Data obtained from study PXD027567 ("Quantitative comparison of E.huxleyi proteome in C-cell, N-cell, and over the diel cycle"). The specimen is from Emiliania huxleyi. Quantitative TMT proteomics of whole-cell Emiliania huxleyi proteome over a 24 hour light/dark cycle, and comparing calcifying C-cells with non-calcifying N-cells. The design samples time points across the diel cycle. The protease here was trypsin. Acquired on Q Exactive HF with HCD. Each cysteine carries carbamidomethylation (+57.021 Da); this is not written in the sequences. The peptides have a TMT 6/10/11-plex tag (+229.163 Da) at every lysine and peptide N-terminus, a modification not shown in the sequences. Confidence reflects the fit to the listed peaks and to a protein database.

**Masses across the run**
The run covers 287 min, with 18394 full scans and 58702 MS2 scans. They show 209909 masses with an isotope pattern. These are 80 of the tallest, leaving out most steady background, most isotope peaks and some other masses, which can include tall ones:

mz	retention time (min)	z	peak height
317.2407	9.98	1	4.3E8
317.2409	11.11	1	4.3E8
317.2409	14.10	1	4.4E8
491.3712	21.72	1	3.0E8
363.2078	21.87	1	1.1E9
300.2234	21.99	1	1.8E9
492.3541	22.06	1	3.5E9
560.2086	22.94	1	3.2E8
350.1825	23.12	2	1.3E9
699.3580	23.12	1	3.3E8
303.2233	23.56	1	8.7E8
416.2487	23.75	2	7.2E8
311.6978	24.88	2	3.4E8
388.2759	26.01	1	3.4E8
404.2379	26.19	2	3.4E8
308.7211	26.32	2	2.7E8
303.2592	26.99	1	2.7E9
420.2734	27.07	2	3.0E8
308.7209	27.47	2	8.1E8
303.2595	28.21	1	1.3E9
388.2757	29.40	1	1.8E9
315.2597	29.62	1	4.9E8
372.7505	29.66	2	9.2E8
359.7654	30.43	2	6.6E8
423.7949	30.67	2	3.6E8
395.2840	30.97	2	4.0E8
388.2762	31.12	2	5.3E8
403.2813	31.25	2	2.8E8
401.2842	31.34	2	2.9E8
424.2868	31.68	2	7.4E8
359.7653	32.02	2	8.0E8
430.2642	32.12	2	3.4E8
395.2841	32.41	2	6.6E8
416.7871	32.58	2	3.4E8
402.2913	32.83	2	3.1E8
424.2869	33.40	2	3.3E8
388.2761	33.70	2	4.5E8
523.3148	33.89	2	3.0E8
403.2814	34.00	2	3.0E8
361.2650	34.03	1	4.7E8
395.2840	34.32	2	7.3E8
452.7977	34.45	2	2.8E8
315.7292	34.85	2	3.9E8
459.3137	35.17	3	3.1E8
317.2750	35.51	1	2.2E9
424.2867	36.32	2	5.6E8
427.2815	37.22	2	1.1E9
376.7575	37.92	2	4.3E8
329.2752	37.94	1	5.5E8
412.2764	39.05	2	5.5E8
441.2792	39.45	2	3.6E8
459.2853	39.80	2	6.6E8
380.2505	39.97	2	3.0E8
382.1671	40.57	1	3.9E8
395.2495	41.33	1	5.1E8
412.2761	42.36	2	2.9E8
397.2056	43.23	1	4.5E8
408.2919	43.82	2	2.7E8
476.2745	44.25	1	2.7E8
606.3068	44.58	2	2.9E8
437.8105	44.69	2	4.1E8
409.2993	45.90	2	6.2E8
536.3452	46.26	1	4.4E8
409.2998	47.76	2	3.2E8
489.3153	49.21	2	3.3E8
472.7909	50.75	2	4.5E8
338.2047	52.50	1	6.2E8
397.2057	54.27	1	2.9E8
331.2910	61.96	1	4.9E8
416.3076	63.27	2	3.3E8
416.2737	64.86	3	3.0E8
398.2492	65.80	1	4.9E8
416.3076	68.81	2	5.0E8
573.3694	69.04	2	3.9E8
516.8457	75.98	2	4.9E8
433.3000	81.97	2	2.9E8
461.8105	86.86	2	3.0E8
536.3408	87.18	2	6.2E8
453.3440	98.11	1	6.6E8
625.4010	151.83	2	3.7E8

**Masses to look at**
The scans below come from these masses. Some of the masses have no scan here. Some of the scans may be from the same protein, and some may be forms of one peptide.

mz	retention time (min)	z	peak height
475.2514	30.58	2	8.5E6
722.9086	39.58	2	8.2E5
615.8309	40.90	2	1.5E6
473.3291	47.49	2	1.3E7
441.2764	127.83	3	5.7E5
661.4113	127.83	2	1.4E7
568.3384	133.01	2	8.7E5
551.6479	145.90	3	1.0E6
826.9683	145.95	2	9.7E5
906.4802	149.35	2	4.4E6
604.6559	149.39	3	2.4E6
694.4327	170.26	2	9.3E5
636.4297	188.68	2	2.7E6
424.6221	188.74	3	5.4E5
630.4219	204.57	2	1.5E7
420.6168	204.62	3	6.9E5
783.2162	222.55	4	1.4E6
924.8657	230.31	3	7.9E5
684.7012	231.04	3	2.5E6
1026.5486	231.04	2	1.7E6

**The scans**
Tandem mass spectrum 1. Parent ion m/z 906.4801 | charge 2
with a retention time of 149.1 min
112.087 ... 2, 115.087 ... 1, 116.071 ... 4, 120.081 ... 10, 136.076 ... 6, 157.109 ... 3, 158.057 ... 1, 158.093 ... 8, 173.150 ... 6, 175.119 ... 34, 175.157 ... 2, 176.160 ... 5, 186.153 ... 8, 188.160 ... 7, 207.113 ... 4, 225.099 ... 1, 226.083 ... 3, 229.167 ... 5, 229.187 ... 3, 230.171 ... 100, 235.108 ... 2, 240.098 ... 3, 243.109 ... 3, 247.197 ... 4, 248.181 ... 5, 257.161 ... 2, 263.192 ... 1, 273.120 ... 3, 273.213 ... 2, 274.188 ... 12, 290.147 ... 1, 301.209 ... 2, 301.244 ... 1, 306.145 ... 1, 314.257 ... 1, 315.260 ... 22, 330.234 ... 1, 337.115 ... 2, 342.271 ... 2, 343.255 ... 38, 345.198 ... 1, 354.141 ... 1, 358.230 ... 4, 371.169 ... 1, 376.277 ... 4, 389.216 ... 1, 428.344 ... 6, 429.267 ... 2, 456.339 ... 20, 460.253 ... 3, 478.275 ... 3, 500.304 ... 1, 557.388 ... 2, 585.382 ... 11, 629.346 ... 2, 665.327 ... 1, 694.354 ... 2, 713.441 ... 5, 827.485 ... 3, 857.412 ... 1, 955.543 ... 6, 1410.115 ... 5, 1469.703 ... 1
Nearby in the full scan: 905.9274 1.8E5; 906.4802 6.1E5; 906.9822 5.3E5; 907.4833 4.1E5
Ranking:
* LIEQNQYSFAVDR [confident, 99%]
From: Large ribosomal subunit protein uL23c (rpl23, Q4G363)
Labelled peaks: 112.087 immonium R-17 | 120.081 immonium F | 136.076 immonium Y | 157.109 y1-18 | 158.093 y1-17 | 175.119 y1 | 207.113 internal-SF-28 | 230.171 intact tag | 235.108 internal-SF | 243.109 internal-QN | 273.120 y2-17 | 290.147 y2 | 306.145 internal-SFA | 315.260 a1 | 343.255 b1 | 371.169 internal-QNQ | 389.216 y3 | 428.344 a2 | 456.339 b2 | 460.253 y4 | 557.388 a3 | 585.382 b3 | 694.354 y6 | 713.441 b4 | 827.485 b5 | 857.412 y7 | 955.543 b6 | 1469.703 y12

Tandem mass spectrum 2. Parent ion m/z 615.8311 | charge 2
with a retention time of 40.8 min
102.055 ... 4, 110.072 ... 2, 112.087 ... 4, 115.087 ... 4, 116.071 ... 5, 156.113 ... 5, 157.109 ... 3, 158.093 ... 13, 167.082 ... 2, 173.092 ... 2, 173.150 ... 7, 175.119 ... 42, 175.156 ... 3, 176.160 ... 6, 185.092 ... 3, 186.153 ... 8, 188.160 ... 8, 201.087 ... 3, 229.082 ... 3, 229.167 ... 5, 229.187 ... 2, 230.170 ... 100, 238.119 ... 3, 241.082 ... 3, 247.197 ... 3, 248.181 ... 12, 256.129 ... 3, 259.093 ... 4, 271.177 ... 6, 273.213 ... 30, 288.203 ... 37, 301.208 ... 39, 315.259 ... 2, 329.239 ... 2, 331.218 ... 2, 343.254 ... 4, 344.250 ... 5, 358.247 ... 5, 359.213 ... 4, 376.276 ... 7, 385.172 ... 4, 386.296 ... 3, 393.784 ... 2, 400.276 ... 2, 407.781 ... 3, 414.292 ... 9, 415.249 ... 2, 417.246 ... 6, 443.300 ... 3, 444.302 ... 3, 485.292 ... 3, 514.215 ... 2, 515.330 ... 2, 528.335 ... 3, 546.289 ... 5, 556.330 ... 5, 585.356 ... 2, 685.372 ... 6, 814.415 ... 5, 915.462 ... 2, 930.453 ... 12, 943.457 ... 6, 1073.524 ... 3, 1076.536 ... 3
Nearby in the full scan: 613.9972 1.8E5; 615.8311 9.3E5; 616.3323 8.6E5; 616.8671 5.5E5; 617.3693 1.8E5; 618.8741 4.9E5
Ranking: unassigned

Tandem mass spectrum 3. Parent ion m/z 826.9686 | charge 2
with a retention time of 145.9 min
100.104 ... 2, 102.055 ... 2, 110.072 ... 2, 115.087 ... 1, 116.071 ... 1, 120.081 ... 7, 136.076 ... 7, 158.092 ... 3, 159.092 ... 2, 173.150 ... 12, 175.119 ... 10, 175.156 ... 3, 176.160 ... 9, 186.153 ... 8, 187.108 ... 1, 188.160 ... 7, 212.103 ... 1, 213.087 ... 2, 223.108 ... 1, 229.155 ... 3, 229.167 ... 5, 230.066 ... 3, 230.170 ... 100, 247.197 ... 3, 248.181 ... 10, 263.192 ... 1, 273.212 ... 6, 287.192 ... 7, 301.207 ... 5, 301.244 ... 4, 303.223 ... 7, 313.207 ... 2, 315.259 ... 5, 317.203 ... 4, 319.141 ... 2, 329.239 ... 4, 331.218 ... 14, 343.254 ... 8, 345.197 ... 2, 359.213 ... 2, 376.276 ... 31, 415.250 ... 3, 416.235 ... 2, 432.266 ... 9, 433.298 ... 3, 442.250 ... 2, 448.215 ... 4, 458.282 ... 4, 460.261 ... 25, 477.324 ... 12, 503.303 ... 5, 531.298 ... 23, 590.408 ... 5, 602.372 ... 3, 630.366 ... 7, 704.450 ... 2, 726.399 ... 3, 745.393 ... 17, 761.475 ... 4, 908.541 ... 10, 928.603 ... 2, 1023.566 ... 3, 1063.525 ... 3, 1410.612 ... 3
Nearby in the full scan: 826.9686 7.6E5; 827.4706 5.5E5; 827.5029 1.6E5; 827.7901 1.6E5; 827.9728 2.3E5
Ranking:
* TEAVDFGNLTK [confident, 99%]
From: Chloroplast beta-keto acyl reductase (EMIHUDRAFT_414681, R1BXQ5)
Labelled peaks: 102.055 immonium E | 120.081 immonium F | 230.170 intact tag | 303.223 a1 | 319.141 internal-FGN | 331.218 b1 | 376.276 y1 | 432.266 a2 | 442.250 b2-18 | 460.261 b2 | 477.324 y2 | 503.303 a3 | 531.298 b3 | 590.408 y3 | 602.372 a4 | 630.366 b4 | 704.450 y4 | 745.393 b5 | 761.475 y5 | 908.541 y6 | 1023.566 y7 | 1063.525 b8

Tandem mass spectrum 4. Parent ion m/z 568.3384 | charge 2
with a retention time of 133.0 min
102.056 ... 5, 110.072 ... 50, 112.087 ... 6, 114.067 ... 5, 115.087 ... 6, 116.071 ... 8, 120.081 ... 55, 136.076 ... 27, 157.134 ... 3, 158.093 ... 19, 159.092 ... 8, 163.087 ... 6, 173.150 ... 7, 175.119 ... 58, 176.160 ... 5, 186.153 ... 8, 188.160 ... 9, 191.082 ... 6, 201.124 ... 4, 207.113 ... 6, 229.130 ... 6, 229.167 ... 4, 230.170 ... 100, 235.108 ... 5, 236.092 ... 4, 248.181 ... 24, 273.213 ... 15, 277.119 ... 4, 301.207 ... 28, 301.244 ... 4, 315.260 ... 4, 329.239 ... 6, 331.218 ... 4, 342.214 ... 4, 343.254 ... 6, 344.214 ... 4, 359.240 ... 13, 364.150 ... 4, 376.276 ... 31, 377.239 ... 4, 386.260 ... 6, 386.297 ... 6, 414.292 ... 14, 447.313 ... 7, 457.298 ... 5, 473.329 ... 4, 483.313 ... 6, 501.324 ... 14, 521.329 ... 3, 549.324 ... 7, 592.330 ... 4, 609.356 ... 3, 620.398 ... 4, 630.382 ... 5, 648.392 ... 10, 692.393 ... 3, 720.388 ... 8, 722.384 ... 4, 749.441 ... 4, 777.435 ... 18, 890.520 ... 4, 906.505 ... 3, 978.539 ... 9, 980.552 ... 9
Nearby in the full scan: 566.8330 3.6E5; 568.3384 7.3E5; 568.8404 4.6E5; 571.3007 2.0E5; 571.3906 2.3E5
Ranking:
* AISFELAR [confident, 99%]
From: Chloroplast beta-keto acyl reductase (EMIHUDRAFT_414681, R1BXQ5)
Labelled peaks: 102.056 immonium E | 112.087 immonium R-17 | 120.081 immonium F | 158.093 y1-17 | 175.119 y1 | 229.130 y2-17 | 230.170 intact tag | 273.213 a1 | 301.207 b1 | 342.214 y3-17 | 359.240 y3 | 364.150 internal-SFE | 386.297 a2 | 414.292 b2 | 473.329 a3 | 483.313 b3-18 | 501.324 b3 | 620.398 a4 | 630.382 b4-18 | 648.392 b4 | 722.384 y6 | 749.441 a5 | 777.435 b5 | 890.520 b6

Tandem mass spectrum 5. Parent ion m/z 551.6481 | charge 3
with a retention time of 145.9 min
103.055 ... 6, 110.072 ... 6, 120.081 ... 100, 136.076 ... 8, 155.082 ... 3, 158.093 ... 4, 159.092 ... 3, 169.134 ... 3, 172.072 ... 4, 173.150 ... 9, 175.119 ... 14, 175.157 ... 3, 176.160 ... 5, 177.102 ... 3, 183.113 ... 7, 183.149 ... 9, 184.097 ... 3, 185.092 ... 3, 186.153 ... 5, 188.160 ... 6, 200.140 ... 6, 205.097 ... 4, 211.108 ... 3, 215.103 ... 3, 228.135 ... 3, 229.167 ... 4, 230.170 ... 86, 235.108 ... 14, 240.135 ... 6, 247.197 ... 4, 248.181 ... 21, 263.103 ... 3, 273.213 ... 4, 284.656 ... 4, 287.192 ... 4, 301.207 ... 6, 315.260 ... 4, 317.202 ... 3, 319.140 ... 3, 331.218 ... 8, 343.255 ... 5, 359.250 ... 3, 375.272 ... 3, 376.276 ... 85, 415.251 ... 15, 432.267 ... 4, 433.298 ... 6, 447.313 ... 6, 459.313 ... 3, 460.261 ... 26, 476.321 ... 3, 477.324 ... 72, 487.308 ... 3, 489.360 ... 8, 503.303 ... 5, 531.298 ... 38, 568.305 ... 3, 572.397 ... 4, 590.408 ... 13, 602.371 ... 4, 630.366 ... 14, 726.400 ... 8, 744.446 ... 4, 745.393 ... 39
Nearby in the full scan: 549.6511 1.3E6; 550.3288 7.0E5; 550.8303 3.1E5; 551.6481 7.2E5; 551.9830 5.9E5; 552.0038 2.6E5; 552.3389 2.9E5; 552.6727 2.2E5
The same neutral mass as scan 3, at another charge and at about the same time. Recurring here: that scan's b1, b2, b3, b4, b5, y1, y2 and y3.
Ranking:
* TEAVDFGNLTK [confident, 99%]
From: Chloroplast beta-keto acyl reductase (EMIHUDRAFT_414681, R1BXQ5)
Labelled peaks: 120.081 immonium F | 172.072 internal-GN | 177.102 internal-FG-28 | 200.140 internal-NL-28 | 205.097 internal-FG | 215.103 internal-VD | 228.135 internal-NL | 230.170 intact tag | 235.108 internal-DF-28 | 263.103 internal-DF | 287.192 y3-17(2+) | 319.140 internal-FGN | 331.218 b1 | 359.250 y1-17 | 376.276 y1 | 432.267 a2 | 459.313 y2-18 | 460.261 b2 | 477.324 y2 | 503.303 a3 | 531.298 b3 | 572.397 y3-18 | 590.408 y3 | 602.371 a4 | 630.366 b4 | 744.446 y5-17 | 745.393 b5

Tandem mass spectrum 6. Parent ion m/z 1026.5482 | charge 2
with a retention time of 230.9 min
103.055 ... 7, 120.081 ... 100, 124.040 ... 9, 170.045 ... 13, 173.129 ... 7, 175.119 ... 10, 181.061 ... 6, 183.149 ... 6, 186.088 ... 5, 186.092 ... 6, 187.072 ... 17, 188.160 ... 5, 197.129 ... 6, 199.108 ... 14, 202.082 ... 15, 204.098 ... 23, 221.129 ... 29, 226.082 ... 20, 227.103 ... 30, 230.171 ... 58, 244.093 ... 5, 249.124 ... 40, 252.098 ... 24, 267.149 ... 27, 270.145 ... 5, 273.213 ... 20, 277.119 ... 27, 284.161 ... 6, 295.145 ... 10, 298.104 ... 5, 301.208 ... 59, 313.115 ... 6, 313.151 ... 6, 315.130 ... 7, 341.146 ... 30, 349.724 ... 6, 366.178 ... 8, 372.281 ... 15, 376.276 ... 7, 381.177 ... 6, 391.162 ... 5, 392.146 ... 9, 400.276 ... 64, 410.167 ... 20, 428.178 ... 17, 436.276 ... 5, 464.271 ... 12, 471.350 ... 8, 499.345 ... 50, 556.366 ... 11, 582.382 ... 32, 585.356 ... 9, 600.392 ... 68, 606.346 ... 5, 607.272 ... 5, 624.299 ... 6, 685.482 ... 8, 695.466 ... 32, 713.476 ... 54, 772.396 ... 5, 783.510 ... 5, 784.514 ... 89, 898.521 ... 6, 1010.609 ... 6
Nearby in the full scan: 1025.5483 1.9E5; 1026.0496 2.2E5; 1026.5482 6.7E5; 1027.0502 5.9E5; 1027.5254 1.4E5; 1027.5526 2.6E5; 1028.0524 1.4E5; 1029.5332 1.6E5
Ranking:
* AVVTLAPENSITFFENA [fairly confident, 95%]
From: Large ribosomal subunit protein uL23c (rpl23, Q4G363)
Labelled peaks: 120.081 immonium F | 186.088 y2-18 | 187.072 y2-17 | 199.108 internal-PE-28 | 202.082 internal-NS | 204.098 y2 | 221.129 internal-TF-28 | 226.082 internal-EN-18 | 227.103 internal-PE | 230.171 intact tag | 244.093 internal-EN | 249.124 internal-TF | 267.149 internal-FF-28 | 273.213 a1 | 277.119 internal-FE | 295.145 internal-FF | 301.208 b1 | 315.130 y3-18 | 341.146 internal-PEN | 372.281 a2 | 391.162 internal-FEN | 400.276 b2 | 428.178 internal-PENS | 471.350 a3 | 499.345 b3 | 582.382 b4-18 | 600.392 b4 | 685.482 a5 | 695.466 b5-18 | 713.476 b5 | 784.514 b6 | 1010.609 b8

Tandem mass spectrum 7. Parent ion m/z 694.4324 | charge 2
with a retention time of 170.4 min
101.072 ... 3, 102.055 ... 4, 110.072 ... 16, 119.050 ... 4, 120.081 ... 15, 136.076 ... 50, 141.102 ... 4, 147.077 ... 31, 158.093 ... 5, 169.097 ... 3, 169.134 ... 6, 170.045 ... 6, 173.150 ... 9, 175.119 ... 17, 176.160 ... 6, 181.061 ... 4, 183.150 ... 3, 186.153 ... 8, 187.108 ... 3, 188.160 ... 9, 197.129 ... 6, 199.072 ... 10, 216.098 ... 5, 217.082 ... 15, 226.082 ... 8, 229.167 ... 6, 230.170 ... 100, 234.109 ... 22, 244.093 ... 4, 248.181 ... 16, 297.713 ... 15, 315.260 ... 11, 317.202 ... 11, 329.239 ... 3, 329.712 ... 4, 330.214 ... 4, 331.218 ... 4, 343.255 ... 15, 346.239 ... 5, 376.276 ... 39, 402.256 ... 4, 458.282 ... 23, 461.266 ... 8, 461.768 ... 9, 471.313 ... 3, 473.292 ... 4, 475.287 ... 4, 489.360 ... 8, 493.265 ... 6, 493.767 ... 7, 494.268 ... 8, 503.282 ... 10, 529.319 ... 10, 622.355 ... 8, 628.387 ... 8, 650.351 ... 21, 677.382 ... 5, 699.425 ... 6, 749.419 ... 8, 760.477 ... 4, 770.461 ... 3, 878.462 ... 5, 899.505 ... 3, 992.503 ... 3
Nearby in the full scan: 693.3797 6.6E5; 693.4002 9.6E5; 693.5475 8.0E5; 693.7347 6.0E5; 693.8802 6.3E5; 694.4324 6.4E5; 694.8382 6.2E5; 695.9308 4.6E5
Ranking:
* LDAVAAELK [confident, 99%]
From: Chloroplast beta-keto acyl reductase (EMIHUDRAFT_414681, R1BXQ5)
Labelled peaks: 102.055 immonium E | 230.170 intact tag | 315.260 a1 | 343.255 b1 | 376.276 y1 | 458.282 b2 | 489.360 y2 | 529.319 b3 | 628.387 b4 | 699.425 b5 | 760.477 y5 | 770.461 b6 | 899.505 b7

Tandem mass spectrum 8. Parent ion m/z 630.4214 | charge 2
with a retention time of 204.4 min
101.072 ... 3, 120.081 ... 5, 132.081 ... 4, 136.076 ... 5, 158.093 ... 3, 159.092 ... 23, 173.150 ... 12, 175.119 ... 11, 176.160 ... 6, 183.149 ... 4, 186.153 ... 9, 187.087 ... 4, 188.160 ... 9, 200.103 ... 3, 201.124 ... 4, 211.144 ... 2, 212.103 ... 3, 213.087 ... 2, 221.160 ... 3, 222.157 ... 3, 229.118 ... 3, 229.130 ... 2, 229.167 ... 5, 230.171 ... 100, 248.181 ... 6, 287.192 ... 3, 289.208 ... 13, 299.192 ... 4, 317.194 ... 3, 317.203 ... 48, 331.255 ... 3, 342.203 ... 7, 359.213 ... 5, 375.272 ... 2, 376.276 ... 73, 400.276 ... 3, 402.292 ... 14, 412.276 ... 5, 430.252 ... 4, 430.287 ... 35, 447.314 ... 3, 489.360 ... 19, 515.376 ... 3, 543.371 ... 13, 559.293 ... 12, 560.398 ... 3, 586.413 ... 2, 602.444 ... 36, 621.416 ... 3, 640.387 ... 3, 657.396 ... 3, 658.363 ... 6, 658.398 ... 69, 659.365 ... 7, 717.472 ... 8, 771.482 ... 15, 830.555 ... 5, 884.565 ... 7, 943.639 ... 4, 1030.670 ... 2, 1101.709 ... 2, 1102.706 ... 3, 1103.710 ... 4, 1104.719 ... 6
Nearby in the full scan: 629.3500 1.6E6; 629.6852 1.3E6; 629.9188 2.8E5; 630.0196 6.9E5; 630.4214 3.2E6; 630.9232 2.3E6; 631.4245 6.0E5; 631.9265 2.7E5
Ranking:
* SLLDLIK [fairly confident, 95%]
From: Large ribosomal subunit protein uL23c (rpl23, Q4G363)
Labelled peaks: 201.124 internal-LD-28 | 229.118 internal-LD | 230.171 intact tag | 289.208 a1 | 317.203 b1 | 342.203 internal-LLD | 376.276 y1 | 402.292 a2 | 412.276 b2-18 | 430.287 b2 | 489.360 y2 | 515.376 a3 | 543.371 b3 | 602.444 y3 | 621.416 precursor-18(2+) | 640.387 b4-18 | 658.398 b4 | 717.472 y4 | 771.482 b5 | 830.555 y5 | 884.565 b6 | 943.639 y6

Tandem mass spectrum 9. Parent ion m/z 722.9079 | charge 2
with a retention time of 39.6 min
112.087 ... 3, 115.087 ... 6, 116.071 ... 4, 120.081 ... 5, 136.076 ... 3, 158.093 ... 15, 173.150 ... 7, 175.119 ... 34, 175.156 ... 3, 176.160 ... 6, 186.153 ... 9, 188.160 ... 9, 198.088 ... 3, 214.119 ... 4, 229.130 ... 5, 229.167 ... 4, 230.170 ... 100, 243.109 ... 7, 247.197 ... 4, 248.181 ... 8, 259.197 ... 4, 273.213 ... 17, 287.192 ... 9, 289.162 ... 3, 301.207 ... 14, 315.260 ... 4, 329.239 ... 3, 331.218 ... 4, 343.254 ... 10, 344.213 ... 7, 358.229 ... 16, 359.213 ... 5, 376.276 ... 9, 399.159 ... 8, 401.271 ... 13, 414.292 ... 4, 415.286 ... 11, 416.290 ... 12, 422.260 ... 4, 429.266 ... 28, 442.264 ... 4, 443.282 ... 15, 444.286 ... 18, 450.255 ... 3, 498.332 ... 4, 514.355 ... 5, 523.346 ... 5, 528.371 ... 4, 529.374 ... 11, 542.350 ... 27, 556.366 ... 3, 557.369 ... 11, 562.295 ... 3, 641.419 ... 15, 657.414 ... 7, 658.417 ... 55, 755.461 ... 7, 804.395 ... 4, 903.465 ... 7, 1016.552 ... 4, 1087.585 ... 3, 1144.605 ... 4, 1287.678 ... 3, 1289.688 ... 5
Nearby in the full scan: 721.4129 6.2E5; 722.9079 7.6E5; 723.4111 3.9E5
Ranking:
* AGAIVNQSSAAAR [confident, 99%]
From: Chloroplast beta-keto acyl reductase (EMIHUDRAFT_414681, R1BXQ5)
Labelled peaks: 112.087 immonium R-17 | 158.093 y1-17 | 175.119 y1 | 214.119 internal-AAA | 229.130 y2-17 | 230.170 intact tag | 273.213 a1 | 301.207 b1 | 358.229 b2 | 401.271 a3 | 429.266 b3 | 514.355 a4 | 542.350 b4 | 562.295 y6 | 641.419 b5 | 755.461 b6 | 804.395 y8 | 903.465 y9 | 1016.552 y10 | 1087.585 y11 | 1144.605 y12

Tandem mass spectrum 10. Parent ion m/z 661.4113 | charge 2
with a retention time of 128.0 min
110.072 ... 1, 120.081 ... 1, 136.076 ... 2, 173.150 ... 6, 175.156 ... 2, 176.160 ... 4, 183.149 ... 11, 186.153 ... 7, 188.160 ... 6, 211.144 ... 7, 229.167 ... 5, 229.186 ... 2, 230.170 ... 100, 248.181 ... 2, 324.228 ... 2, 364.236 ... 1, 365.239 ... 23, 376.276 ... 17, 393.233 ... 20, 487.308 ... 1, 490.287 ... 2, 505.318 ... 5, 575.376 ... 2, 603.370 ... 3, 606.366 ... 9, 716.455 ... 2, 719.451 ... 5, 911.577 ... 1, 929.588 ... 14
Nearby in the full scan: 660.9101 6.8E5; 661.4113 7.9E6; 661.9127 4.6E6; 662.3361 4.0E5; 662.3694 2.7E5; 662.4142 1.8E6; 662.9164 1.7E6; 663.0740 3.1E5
Ranking:
* YPILTEK [confident, 99%]
From: Large ribosomal subunit protein uL23c (rpl23, Q4G363)
Labelled peaks: 136.076 immonium Y | 183.149 internal-PI-28 | 211.144 internal-PI | 230.170 intact tag | 324.228 internal-PIL | 365.239 a1 | 376.276 y1 | 393.233 b1 | 487.308 y2-18 | 490.287 b2 | 505.318 y2 | 575.376 a3 | 603.370 b3 | 606.366 y3 | 716.455 b4 | 719.451 y4 | 911.577 y6-18 | 929.588 y6

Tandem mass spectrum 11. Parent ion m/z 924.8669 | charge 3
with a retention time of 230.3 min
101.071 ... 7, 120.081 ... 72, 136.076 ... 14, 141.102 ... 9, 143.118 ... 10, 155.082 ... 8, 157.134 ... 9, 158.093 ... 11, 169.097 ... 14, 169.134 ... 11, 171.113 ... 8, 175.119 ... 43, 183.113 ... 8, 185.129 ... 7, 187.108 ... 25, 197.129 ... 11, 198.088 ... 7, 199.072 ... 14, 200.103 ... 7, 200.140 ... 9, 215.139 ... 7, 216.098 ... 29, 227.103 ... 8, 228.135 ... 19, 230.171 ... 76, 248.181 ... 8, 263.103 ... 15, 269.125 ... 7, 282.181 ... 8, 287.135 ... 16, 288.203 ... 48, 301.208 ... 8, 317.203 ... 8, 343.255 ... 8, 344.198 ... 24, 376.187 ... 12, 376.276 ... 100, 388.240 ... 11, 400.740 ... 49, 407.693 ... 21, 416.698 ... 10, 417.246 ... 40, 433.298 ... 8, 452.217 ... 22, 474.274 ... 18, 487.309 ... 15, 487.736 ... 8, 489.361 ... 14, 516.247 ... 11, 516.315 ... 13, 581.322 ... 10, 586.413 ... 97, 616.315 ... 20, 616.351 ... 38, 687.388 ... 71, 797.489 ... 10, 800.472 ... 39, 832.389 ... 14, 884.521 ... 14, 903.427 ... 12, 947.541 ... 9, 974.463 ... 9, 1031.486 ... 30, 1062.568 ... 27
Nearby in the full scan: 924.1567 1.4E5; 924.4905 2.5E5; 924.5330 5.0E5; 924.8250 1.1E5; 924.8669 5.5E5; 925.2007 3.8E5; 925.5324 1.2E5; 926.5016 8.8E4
Ranking:
* SAVEALFDVQVVAVNTANQPLK via the M+1 peak [confident, 98%]
From: Large ribosomal subunit protein uL23c (rpl23, Q4G363)
Labelled peaks: 101.071 immonium Q | 120.081 immonium F | 230.171 intact tag | 269.125 internal-NTA-18 | 287.135 internal-NTA | 317.203 b1 | 376.187 internal-LFD | 376.276 y1 | 388.240 b2 | 487.309 b3 | 489.361 y2 | 586.413 y3 | 616.351 b4 | 687.388 b5 | 800.472 b6 | 947.541 b7 | 1062.568 b8

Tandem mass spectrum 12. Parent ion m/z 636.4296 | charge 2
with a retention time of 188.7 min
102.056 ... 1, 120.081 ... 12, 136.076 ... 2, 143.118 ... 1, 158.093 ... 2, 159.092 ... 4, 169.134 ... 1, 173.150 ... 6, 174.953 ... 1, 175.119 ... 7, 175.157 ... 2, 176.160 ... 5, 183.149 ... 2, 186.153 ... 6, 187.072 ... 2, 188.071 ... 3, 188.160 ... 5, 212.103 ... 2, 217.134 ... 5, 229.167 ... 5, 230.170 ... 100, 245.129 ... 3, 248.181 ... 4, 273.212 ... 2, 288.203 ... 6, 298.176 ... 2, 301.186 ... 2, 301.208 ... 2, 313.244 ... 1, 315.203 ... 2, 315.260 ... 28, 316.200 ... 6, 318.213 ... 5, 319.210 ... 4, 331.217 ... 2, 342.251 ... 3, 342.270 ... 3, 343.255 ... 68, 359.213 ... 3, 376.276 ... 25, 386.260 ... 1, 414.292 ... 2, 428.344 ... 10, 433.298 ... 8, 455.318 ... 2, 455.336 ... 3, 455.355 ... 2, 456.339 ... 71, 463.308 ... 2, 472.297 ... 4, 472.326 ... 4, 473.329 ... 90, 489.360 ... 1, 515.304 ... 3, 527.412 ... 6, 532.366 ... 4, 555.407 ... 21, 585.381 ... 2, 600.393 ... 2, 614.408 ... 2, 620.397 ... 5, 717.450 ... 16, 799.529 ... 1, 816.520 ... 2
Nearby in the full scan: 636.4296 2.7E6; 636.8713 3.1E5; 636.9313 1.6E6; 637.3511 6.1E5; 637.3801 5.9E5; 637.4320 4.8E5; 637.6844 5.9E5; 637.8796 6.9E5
Ranking:
* LLVPFPK [confident, 99%]
From: Uncharacterized protein (EMIHUDRAFT_443591, R1ERF9)
Labelled peaks: 120.081 immonium F | 217.134 internal-PF-28 | 230.170 intact tag | 245.129 internal-PF | 315.260 a1 | 343.255 b1 | 376.276 y1 | 428.344 a2 | 455.318 y2-18 | 456.339 b2 | 473.329 y2 | 527.412 a3 | 555.407 b3 | 620.397 y3 | 717.450 y4 | 799.529 b5 | 816.520 y5

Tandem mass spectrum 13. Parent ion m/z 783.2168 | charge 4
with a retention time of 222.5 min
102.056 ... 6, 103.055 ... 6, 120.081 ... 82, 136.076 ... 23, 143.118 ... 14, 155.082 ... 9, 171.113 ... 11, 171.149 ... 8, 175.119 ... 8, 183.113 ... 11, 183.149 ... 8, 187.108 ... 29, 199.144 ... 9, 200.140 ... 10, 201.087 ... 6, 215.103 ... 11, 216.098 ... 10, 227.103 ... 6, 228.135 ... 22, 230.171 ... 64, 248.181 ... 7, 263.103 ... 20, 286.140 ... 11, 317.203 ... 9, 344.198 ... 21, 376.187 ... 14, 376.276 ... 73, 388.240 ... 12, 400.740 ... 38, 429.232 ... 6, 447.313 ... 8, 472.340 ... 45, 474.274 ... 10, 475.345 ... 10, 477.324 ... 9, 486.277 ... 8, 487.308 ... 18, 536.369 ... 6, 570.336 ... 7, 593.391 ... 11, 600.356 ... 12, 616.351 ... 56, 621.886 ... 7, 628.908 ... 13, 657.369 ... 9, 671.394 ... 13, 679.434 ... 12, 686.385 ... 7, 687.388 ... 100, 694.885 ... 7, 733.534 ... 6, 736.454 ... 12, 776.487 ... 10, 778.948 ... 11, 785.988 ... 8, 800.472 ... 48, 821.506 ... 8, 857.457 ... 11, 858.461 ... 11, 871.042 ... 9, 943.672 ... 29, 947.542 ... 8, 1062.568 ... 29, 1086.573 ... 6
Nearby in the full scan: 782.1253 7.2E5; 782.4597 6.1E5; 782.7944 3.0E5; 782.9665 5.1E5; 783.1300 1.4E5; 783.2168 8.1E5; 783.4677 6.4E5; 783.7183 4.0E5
Ranking:
* SAVEALFDVQVVAVNTANQPLKK via the M+1 peak [confident, 99%]
From: Large ribosomal subunit protein uL23c (rpl23, Q4G363)
Labelled peaks: 102.056 immonium E | 120.081 immonium F | 143.118 internal-AV-28 | 171.113 internal-AV | 171.149 internal-VV-28 | 187.108 internal-DV-28 | 199.144 internal-VV | 200.140 internal-VQ-28 | 201.087 internal-EA | 215.103 internal-DV | 216.098 internal-NT | 228.135 internal-VQ | 230.171 intact tag | 263.103 internal-FD | 317.203 b1 | 376.187 internal-LFD | 376.276 y1 | 388.240 b2 | 472.340 y4(2+) | 487.308 b3 | 536.369 y5(2+) | 593.391 y6(2+) | 616.351 b4 | 628.908 y7(2+) | 679.434 y8(2+) | 687.388 b5 | 733.534 y2 | 736.454 y9(2+) | 785.988 y10(2+) | 800.472 b6 | 821.506 y11(2+) | 871.042 y12(2+) | 943.672 y4 | 947.542 b7 | 1062.568 b8

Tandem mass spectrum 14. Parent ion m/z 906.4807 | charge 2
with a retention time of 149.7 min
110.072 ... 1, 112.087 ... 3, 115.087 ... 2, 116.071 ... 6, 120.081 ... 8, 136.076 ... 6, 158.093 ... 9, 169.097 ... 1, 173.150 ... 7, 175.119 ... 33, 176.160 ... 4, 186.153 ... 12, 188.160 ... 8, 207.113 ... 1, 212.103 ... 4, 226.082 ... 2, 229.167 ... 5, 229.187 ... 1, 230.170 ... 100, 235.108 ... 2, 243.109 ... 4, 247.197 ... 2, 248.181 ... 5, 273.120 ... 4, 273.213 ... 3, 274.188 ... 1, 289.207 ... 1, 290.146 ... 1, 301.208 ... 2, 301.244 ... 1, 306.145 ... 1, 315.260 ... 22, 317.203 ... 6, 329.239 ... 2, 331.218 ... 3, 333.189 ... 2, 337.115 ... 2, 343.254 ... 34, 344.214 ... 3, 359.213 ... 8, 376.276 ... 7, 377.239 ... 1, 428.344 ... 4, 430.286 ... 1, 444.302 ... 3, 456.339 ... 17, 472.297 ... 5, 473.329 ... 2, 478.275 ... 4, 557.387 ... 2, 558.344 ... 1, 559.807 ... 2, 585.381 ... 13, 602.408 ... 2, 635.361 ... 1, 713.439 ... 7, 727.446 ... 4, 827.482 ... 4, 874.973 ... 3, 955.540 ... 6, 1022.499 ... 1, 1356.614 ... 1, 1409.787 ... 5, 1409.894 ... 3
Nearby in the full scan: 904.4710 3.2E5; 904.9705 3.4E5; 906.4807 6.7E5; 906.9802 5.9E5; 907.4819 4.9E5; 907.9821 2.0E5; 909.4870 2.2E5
Same precursor as scan 1. Recurring here: that scan's b1, b2, b3, b4, b5, b6, y1 and y2.
Ranking:
* LIEQNQYSFAVDR [confident, 99%]
From: Large ribosomal subunit protein uL23c (rpl23, Q4G363)
Labelled peaks: 112.087 immonium R-17 | 120.081 immonium F | 136.076 immonium Y | 158.093 y1-17 | 175.119 y1 | 207.113 internal-SF-28 | 230.170 intact tag | 235.108 internal-SF | 243.109 internal-QN | 273.120 y2-17 | 290.146 y2 | 306.145 internal-SFA | 315.260 a1 | 343.254 b1 | 428.344 a2 | 456.339 b2 | 557.387 a3 | 585.381 b3 | 713.439 b4 | 827.482 b5 | 955.540 b6 | 1356.614 y11

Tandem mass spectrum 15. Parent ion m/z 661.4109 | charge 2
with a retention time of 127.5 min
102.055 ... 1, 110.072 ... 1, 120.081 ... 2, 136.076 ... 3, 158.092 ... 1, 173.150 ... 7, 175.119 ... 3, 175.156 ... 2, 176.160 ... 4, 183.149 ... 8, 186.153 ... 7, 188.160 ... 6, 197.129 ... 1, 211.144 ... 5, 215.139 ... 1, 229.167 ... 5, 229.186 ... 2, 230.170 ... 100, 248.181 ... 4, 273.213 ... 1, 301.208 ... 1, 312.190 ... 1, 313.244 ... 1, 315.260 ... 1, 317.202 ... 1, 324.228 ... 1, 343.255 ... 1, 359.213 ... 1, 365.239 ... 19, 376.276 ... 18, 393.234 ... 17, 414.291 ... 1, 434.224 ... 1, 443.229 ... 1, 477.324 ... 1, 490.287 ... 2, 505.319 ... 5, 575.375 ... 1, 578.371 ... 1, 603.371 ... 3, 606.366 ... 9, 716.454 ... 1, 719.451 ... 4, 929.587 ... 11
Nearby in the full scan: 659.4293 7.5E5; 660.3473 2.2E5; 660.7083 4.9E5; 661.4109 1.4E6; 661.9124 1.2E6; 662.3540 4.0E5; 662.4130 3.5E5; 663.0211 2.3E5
Same precursor as scan 10. The peaks in common include that scan's b2, b3, b4, y1, y2, y3, y4 and y6.
Ranking:
* YPILTEK [confident, 99%]
From: Large ribosomal subunit protein uL23c (rpl23, Q4G363)
Labelled peaks: 102.055 immonium E | 136.076 immonium Y | 230.170 intact tag | 324.228 internal-PIL | 365.239 a1 | 376.276 y1 | 393.234 b1 | 490.287 b2 | 505.319 y2 | 575.375 a3 | 603.371 b3 | 606.366 y3 | 716.454 b4 | 719.451 y4 | 929.587 y6

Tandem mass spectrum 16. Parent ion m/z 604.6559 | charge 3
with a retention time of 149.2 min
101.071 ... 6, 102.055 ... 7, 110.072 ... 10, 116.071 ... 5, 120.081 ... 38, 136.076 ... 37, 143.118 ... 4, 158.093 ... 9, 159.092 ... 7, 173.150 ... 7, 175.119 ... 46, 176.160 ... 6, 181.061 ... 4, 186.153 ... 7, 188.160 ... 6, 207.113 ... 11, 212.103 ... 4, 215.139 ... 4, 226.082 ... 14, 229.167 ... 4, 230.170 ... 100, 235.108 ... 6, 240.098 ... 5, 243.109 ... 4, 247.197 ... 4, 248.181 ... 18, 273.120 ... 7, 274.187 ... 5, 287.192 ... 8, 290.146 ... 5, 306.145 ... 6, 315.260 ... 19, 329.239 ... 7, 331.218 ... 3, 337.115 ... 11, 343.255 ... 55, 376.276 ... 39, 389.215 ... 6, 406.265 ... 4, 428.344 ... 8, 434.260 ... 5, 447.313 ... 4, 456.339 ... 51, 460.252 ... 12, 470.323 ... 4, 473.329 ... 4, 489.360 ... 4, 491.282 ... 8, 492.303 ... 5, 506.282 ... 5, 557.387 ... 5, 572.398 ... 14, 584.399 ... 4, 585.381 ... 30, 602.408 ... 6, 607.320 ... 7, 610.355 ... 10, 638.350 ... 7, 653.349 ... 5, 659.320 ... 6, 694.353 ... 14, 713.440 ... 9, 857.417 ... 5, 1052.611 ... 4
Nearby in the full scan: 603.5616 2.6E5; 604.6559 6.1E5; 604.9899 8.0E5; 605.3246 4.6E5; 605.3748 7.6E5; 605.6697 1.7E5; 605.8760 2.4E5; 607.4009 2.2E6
The same neutral mass as scan 1, in a different charge state and at about the same time. Recurring here: scan 1's b3, b4, y1, y2, y3, y4, y6 and y7.
Ranking:
* LIEQNQYSFAVDR [confident, 99%]
From: Large ribosomal subunit protein uL23c (rpl23, Q4G363)
Labelled peaks: 101.071 immonium Q | 102.055 immonium E | 120.081 immonium F | 136.076 immonium Y | 158.093 y1-17 | 175.119 y1 | 207.113 internal-SF-28 | 230.170 intact tag | 235.108 internal-SF | 243.109 internal-QN | 273.120 y2-17 | 290.146 y2 | 306.145 internal-SFA | 315.260 a1 | 343.255 b1 | 389.215 y3 | 428.344 a2 | 456.339 b2 | 460.252 y4 | 557.387 a3 | 585.381 b3 | 607.320 y5 | 694.353 y6 | 713.440 b4 | 857.417 y7

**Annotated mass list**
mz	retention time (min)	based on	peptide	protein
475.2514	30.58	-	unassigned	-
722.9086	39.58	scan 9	AGAIVNQSSAAAR	Chloroplast beta-keto acyl reductase (R1BXQ5)
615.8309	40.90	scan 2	unassigned	-
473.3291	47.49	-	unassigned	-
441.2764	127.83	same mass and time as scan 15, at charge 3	YPILTEK	rpl23
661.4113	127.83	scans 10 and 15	YPILTEK	rpl23
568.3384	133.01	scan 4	AISFELAR	Chloroplast beta-keto acyl reductase (R1BXQ5)
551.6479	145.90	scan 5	TEAVDFGNLTK	Chloroplast beta-keto acyl reductase (R1BXQ5)
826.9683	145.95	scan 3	TEAVDFGNLTK	Chloroplast beta-keto acyl reductase (R1BXQ5)
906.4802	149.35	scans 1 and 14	LIEQNQYSFAVDR	rpl23
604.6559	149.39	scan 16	LIEQNQYSFAVDR	rpl23
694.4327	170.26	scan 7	LDAVAAELK	Chloroplast beta-keto acyl reductase (R1BXQ5)
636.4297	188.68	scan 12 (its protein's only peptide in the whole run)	LLVPFPK	Uncharacterized protein (R1ERF9) (rests on one peptide)
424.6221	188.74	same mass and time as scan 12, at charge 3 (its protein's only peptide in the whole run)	LLVPFPK	Uncharacterized protein (R1ERF9) (rests on one peptide)
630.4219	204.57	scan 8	SLLDLIK	rpl23
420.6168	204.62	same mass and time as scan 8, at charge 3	SLLDLIK	rpl23
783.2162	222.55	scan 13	SAVEALFDVQVVAVNTANQPLKK via the M+1 peak	rpl23
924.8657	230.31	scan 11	SAVEALFDVQVVAVNTANQPLK via the M+1 peak	rpl23
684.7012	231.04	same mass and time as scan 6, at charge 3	AVVTLAPENSITFFENA	rpl23
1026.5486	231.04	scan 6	AVVTLAPENSITFFENA	rpl23

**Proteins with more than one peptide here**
- Scans 1, 6, 8, 10, 11, 13, 14, 15 and 16: 6 peptides of Large ribosomal subunit protein uL23c (rpl23, Q4G363). These scans cover residues 7-20, 24-36, 45-67 and 83-99 of its 99 residues.
- Scans 3, 4, 5, 7 and 9: 4 peptides of Chloroplast beta-keto acyl reductase (EMIHUDRAFT_414681, R1BXQ5). These scans cover residues 55-62, 77-85, 95-105 and 172-184 of its 317 residues.